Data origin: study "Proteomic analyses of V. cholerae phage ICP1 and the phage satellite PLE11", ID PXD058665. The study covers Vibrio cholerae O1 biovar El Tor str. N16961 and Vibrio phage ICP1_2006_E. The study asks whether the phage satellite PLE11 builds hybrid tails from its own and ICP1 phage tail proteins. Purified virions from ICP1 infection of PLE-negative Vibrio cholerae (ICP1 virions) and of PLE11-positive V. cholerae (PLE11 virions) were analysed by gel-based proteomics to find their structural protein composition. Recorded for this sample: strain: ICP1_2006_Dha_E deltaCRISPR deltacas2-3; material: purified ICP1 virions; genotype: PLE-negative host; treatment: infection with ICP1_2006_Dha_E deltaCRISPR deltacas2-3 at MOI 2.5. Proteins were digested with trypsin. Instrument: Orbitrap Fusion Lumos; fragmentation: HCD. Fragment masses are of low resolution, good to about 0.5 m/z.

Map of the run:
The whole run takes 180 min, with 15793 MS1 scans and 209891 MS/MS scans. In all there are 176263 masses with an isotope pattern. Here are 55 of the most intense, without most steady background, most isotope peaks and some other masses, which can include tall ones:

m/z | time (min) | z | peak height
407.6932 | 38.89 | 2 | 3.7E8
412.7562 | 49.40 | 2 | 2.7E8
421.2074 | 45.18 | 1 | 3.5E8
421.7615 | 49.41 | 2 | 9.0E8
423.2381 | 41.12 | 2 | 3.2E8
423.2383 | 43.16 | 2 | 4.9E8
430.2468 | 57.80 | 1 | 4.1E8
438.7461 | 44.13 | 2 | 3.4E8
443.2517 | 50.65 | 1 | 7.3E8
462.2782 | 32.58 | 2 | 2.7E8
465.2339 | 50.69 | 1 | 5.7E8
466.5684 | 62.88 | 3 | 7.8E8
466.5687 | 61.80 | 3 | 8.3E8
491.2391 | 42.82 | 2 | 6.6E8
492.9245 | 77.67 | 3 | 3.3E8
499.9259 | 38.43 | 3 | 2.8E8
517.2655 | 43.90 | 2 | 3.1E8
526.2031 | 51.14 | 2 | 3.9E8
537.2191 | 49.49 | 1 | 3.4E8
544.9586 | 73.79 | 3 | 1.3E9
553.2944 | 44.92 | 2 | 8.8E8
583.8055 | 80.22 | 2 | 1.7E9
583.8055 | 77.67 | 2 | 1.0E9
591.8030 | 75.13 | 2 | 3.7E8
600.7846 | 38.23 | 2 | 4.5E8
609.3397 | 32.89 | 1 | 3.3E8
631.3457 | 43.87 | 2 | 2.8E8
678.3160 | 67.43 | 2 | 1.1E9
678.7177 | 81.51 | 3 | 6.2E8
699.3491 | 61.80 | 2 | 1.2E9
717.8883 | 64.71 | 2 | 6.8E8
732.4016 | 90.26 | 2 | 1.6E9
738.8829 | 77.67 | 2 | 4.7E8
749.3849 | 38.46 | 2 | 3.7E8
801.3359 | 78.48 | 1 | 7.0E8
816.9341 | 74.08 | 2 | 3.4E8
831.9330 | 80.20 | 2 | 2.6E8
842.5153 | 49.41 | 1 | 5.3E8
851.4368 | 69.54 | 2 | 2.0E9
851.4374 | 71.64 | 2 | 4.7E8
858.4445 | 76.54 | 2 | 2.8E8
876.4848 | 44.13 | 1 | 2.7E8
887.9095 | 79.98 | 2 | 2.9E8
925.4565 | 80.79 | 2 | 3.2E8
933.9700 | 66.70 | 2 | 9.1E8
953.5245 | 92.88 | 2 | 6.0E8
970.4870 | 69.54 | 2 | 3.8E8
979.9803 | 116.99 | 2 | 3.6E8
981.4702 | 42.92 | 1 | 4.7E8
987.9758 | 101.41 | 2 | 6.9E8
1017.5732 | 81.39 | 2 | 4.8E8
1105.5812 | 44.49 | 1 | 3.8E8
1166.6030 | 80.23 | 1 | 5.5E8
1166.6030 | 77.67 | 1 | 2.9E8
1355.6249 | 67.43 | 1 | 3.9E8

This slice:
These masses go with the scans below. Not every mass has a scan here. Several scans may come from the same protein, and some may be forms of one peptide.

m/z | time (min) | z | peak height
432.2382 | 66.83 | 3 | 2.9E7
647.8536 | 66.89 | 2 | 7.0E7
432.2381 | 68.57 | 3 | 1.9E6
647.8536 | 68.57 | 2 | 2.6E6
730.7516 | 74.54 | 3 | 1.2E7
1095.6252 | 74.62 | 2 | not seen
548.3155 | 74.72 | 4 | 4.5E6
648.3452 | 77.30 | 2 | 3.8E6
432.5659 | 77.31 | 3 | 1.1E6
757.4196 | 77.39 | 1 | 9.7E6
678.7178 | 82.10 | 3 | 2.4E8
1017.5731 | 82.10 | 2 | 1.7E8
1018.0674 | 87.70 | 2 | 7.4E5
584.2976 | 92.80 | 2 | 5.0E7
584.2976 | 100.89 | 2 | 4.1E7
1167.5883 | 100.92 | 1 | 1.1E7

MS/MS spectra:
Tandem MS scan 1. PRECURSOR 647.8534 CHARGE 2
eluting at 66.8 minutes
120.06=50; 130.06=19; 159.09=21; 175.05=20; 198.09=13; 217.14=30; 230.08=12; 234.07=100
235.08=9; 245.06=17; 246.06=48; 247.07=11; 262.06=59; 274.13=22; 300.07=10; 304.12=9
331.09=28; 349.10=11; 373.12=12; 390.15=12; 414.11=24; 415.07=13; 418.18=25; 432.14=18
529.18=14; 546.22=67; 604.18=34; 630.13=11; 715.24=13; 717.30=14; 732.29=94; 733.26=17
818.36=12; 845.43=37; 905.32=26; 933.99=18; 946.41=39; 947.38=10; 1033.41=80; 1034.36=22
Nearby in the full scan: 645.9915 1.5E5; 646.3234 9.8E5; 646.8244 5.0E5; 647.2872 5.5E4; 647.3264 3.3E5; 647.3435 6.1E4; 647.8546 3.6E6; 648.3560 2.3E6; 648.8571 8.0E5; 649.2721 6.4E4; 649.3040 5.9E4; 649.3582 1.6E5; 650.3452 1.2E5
Likeliest peptide: NFSTLWGVSRK
ID confidence: 0.99
Interpreted peaks: 120.06: immonium F | 130.06: y1-NH3 | 159.09: immonium W | 234.07: a2 | 245.06: b2-NH3 | 262.06: b2 | 331.09: b3-H2O | 349.10: b3 | 373.12: y3-NH3 | 390.15: y3 | 414.11: y7-H2O(2+) | 432.14: b4-H2O | 529.18: y5-NH3 | 546.22: y5 | 715.24: y6-NH3 | 732.29: y6 | 733.26: y6 13C | 845.43: y7 | 905.32: b8 | 946.41: y8 | 947.38: y8 13C | 1033.41: y9 | 1034.36: y9 13C

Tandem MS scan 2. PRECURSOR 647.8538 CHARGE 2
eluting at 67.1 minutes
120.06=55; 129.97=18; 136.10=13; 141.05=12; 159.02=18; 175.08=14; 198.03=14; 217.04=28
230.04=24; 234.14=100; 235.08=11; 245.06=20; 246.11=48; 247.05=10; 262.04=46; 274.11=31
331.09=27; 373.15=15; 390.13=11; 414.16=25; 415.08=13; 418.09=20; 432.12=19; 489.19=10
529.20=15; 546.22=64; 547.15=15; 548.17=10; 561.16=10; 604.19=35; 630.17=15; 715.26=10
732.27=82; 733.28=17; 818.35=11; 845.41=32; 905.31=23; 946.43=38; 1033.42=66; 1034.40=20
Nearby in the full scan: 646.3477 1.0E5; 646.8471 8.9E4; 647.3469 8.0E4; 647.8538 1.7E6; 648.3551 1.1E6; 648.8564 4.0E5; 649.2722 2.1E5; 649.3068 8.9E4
Same precursor as scan 1 and at about the same time. Recurring here: scan 1's b2, b8, y3, y5, y6, y7, y8 and y9.
Likeliest peptide: NFSTLWGVSRK
ID confidence: 0.99
Interpreted peaks: 120.06: immonium F | 129.97: y1-NH3 | 159.02: immonium W | 234.14: a2 | 245.06: b2-NH3 | 262.04: b2 | 274.11: y5(2+) | 331.09: b3-H2O | 373.15: y3-NH3 | 390.13: y3 | 414.16: y7-H2O(2+) | 432.12: b4-H2O | 489.19: y4 | 529.20: y5-NH3 | 546.22: y5 | 547.15: y5 13C | 715.26: y6-NH3 | 732.27: y6 | 733.28: y6 13C | 845.41: y7 | 905.31: b8 | 946.43: y8 | 1033.42: y9 | 1034.40: y9 13C

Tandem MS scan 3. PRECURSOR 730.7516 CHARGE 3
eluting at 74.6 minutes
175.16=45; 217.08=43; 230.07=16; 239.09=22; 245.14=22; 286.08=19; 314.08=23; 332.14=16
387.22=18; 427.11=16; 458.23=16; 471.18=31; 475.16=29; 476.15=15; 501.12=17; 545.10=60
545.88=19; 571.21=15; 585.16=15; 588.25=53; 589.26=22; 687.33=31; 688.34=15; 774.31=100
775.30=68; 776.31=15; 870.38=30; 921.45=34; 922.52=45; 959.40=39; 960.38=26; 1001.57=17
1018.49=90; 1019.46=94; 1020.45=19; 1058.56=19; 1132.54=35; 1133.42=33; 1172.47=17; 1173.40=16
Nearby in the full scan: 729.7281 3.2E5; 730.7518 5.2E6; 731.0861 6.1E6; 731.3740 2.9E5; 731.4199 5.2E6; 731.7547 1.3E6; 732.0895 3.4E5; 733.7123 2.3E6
Likeliest peptide: KTGAINTTTAVNPFSVLATKR
ID confidence: 0.99
Interpreted peaks: 175.16: y1 | 230.07: b2 | 286.08: y2-NH3 | 387.22: y3-NH3 | 458.23: y4-NH3 | 471.18: b5 | 475.16: y4 | 571.21: y5-NH3 | 585.16: b6 | 588.25: y5 | 589.26: y5 13C | 687.33: y6 | 688.34: y6 13C | 774.31: y7 | 870.38: b9-H2O | 921.45: y8 | 959.40: b10 | 960.38: b10 13C | 1018.49: y9 | 1058.56: b11 | 1132.54: y10 | 1172.47: b12

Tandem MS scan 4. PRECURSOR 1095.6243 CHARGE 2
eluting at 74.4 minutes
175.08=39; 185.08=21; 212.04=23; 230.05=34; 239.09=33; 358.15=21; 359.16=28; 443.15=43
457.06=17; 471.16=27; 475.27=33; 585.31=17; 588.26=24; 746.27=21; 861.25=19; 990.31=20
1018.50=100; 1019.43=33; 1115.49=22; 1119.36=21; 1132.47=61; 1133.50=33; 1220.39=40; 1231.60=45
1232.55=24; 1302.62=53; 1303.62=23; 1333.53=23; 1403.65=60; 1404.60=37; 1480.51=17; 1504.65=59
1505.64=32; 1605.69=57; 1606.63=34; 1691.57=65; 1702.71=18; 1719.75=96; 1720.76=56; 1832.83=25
Same neutral mass as scan 3, at another charge and at about the same time. The peaks in common include scan 3's b2, b5, b6, y1, y4, y5, y9 and y10.
Likeliest peptide: KTGAINTTTAVNPFSVLATKR
ID confidence: 0.99
Interpreted peaks: 175.08: y1 | 212.04: b2-H2O | 230.05: b2 | 358.15: b4 | 443.15: a5 | 471.16: b5 | 475.27: y4 | 585.31: b6 | 588.26: y5 | 1018.50: y9 | 1019.43: y9 13C | 1115.49: y10-NH3 | 1132.47: y10 | 1133.50: y10 13C | 1231.60: y11 | 1232.55: y11 13C | 1302.62: y12 | 1303.62: y12 13C | 1403.65: y13 | 1404.60: y13 13C | 1504.65: y14 | 1505.64: y14 13C | 1605.69: y15 | 1606.63: y15 13C | 1702.71: y16-NH3 | 1719.75: y16 | 1720.76: y16 13C | 1832.83: y17

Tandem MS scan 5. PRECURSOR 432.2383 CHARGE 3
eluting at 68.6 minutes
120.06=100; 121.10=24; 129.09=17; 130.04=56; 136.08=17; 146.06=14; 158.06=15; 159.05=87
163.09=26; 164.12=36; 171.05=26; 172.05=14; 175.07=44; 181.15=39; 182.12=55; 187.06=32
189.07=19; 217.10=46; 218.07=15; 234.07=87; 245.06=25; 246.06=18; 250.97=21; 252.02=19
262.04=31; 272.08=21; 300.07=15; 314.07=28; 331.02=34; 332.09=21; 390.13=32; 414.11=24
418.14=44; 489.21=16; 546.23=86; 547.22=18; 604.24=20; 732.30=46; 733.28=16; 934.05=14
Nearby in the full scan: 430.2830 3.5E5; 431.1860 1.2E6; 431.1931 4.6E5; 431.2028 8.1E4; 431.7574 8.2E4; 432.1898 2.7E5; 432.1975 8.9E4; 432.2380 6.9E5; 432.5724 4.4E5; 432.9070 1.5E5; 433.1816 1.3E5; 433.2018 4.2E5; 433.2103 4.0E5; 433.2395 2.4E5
Same neutral mass as scan 2, in a different charge state, but 2 min later. Recurring here: scan 2's b2, y3, y4, y5 and y6.
Likeliest peptide: NFSTLWGVSRK
ID confidence: 0.99
Interpreted peaks: 120.06: immonium F | 129.09: y1-H2O | 159.05: immonium W | 234.07: a2 | 262.04: b2 | 331.02: b3-H2O | 390.13: y3 | 489.21: y4 | 546.23: y5 | 547.22: y5 13C | 732.30: y6 | 733.28: y6 13C

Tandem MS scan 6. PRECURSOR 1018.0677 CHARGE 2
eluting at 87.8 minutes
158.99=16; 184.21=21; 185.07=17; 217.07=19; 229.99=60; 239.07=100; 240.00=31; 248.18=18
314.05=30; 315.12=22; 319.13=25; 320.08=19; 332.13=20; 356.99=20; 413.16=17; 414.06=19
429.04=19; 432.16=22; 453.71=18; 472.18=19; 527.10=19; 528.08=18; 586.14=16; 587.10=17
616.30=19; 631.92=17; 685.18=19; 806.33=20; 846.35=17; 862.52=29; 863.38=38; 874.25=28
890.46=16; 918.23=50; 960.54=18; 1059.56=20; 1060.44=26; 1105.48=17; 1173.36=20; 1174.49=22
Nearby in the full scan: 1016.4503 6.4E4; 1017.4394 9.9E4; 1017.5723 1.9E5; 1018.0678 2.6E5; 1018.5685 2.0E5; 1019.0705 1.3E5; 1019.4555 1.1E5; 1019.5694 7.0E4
Likeliest peptide: KTGAIN[Deamidated]TTTAVNPFSVLATK
ID confidence: 0.40
Interpreted peaks: 229.99: b2 | 248.18: y2 | 319.13: y3 | 432.16: y4 | 586.14: b6 | 862.52: y8 | 960.54: b10 | 1059.56: b11 | 1173.36: b12

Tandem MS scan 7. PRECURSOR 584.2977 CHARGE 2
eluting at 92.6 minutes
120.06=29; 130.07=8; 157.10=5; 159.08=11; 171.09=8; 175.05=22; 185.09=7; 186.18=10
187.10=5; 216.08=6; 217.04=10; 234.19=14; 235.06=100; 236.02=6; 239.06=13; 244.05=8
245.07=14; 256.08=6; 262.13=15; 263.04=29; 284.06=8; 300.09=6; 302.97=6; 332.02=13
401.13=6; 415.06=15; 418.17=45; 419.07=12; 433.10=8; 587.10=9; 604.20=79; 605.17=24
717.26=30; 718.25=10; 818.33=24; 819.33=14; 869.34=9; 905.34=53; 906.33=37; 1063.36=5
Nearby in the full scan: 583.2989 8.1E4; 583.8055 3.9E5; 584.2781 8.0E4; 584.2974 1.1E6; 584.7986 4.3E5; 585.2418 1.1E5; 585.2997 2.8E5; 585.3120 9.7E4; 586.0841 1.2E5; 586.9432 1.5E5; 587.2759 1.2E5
Likeliest peptide: N[Deamidated]FSTLWGVSR
ID confidence: 0.90
Interpreted peaks: 120.06: immonium F | 157.10: y1-H2O | 159.08: immonium W | 175.05: y1 | 235.06: a2 | 244.05: y2-H2O | 245.07: y2-NH3 or b2-H2O | 262.13: y2 | 263.04: b2 | 332.02: b3-H2O | 401.13: y4-NH3 | 418.17: y4 | 419.07: y4 13C | 433.10: b4-H2O | 587.10: y5-NH3 | 604.20: y5 | 605.17: y5 13C | 717.26: y6 | 718.25: y6 13C | 818.33: y7 | 819.33: y7 13C | 905.34: y8

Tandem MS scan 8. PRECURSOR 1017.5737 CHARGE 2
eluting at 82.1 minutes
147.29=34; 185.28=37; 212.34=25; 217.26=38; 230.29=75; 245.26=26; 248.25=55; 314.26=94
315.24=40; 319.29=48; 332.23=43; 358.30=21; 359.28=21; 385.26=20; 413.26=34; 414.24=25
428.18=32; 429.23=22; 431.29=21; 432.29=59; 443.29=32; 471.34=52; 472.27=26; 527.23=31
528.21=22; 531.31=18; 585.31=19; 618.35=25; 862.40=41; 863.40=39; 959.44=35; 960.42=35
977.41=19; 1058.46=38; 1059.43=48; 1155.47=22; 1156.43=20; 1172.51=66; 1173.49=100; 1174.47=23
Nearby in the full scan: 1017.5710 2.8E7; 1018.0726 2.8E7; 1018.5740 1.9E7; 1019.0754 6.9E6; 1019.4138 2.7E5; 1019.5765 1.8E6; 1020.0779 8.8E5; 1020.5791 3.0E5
Relative to scan 3, the neutral mass is about 156.10 Da lighter. The peaks in common include that scan's b2, b5, b6, b10, b11 and b12. Shifted by that mass: scan 3's y4 to 319.29 (y3 here), y5 to 432.29 (y4 here), y6 to 531.31 (y5 here), y7 to 618.35 (y6 here), y9 to 862.40 (y8 here).
Likeliest peptide: KTGAINTTTAVNPFSVLATK
ID confidence: 0.99
Interpreted peaks: 147.29: y1 | 212.34: b2-H2O | 230.29: b2 | 248.25: y2 | 319.29: y3 | 358.30: b4 | 432.29: y4 | 443.29: a5 | 471.34: b5 | 531.31: y5 | 585.31: b6 | 618.35: y6 | 862.40: y8 | 959.44: b10 | 1058.46: b11 | 1155.47: b12-NH3 | 1156.43: b12-NH3 13C | 1172.51: b12

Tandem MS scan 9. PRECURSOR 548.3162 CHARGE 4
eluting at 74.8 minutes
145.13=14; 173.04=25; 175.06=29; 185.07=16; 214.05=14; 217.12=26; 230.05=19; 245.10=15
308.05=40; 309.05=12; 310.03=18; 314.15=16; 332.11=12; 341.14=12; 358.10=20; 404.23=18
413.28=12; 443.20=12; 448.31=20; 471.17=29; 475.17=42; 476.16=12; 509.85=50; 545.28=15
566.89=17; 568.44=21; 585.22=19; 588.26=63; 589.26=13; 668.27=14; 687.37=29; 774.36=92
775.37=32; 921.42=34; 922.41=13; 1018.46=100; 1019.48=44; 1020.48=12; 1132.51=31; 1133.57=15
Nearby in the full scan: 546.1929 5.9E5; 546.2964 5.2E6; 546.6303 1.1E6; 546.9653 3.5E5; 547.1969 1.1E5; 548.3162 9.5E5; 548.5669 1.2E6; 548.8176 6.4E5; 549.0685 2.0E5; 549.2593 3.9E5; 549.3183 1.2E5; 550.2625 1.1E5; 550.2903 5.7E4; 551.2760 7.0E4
The same neutral mass as scan 4, at another charge and at about the same time. The peaks in common include scan 4's b4, b5, b6, y1, y4, y5, y9 and y10.
Likeliest peptide: KTGAINTTTAVNPFSVLATKR
ID confidence: 0.99
Interpreted peaks: 175.06: y1 | 230.05: b2 | 341.14: b4-NH3 | 358.10: b4 | 404.23: y3 | 443.20: a5 | 471.17: b5 | 475.17: y4 | 476.16: y4 13C | 509.85: y9(2+) | 566.89: y10(2+) | 585.22: b6 | 588.26: y5 | 589.26: y5 13C | 668.27: b7-H2O | 687.37: y6 | 774.36: y7 | 775.37: y7 13C | 921.42: y8 | 922.41: y8 13C | 1018.46: y9 | 1019.48: y9 13C | 1132.51: y10 | 1133.57: y10 13C

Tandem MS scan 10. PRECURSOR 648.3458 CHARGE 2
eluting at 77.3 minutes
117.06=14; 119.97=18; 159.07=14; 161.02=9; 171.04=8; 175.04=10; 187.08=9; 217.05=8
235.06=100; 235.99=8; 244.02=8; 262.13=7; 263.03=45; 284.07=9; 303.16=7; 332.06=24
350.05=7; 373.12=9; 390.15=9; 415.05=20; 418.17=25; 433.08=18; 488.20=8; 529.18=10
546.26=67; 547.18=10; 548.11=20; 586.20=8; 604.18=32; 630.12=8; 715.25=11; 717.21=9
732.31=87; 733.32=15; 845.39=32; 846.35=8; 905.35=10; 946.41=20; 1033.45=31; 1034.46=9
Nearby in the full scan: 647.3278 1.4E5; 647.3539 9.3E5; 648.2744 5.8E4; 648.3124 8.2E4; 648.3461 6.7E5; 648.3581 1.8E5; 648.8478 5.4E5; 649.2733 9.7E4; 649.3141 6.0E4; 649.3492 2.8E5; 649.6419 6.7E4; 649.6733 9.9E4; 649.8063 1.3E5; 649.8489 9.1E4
Against scan 5, the neutral mass is about 0.98 Da heavier. Recurring here: scan 5's y3, y5 and y6.
Likeliest peptide: N[Deamidated]FSTLWGVSRK
ID confidence: 0.95
Interpreted peaks: 119.97: immonium F | 159.07: immonium W | 235.06: a2 | 263.03: b2 | 303.16: y2 | 332.06: b3-H2O | 350.05: b3 | 373.12: y3-NH3 | 390.15: y3 | 433.08: b4-H2O | 529.18: y5-NH3 | 546.26: y5 | 715.25: y6-NH3 | 732.31: y6 | 733.32: y6 13C | 845.39: y7 | 846.35: y7 13C | 946.41: y8 | 1033.45: y9 | 1034.46: y9 13C

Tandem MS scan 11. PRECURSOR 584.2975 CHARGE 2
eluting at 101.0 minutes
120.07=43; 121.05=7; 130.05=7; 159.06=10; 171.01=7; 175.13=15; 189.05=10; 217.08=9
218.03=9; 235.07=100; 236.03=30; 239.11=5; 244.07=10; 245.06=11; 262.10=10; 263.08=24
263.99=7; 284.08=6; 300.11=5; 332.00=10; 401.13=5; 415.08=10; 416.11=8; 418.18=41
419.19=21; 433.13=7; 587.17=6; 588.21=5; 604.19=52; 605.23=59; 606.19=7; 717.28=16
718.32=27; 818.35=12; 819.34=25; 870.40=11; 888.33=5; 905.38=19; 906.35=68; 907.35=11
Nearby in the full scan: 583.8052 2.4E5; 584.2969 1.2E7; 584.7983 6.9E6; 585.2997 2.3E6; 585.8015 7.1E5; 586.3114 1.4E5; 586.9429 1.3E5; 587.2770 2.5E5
The same precursor as scan 7, but 8 min later. Shared peaks include scan 7's b2, y1, y2, y4, y5, y6, y7 and y8.
Likeliest peptide: N[Deamidated]FSTLWGVSR
ID confidence: 0.90
Interpreted peaks: 120.07: immonium F | 159.06: immonium W | 175.13: y1 | 235.07: a2 | 244.07: y2-H2O | 245.06: b2-H2O or y2-NH3 | 262.10: y2 | 263.08: b2 | 332.00: b3-H2O | 401.13: y4-NH3 | 418.18: y4 | 433.13: b4-H2O | 587.17: y5-NH3 | 604.19: y5 | 717.28: y6 | 818.35: y7 | 905.38: y8 | 906.35: b8 | 907.35: b8 13C

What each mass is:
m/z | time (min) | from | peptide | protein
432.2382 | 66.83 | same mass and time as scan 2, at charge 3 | NFSTLWGVSRK | ORF122
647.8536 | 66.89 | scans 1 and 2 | NFSTLWGVSRK | ORF122
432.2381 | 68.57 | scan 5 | NFSTLWGVSRK | ORF122
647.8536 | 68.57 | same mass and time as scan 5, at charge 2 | NFSTLWGVSRK | ORF122
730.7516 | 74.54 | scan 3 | KTGAINTTTAVNPFSVLATKR | ORF122
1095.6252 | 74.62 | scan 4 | KTGAINTTTAVNPFSVLATKR | ORF122
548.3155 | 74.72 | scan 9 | KTGAINTTTAVNPFSVLATKR | ORF122
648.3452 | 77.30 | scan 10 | N[Deamidated]FSTLWGVSRK | ORF122
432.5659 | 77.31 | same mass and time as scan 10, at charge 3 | N[Deamidated]FSTLWGVSRK | ORF122
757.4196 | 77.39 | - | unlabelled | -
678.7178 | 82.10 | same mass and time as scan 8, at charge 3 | KTGAINTTTAVNPFSVLATK | ORF122
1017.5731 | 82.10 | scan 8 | KTGAINTTTAVNPFSVLATK | ORF122
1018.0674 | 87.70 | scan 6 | KTGAIN[Deamidated]TTTAVNPFSVLATK (only a guess) | ORF122, if the peptide is right
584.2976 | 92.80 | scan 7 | N[Deamidated]FSTLWGVSR | ORF122
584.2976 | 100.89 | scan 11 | N[Deamidated]FSTLWGVSR | ORF122
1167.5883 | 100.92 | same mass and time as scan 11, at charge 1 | N[Deamidated]FSTLWGVSR | ORF122

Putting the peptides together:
- Scans 1, 2, 3, 4, 5, 7, 8, 9, 10 and 11: 4 peptides of Putative major head protein (ORF122, F1D1E5, Vibrio phage ICP1). These scans cover residues 158-188 of its 339 residues. Scan 6 may belong here too.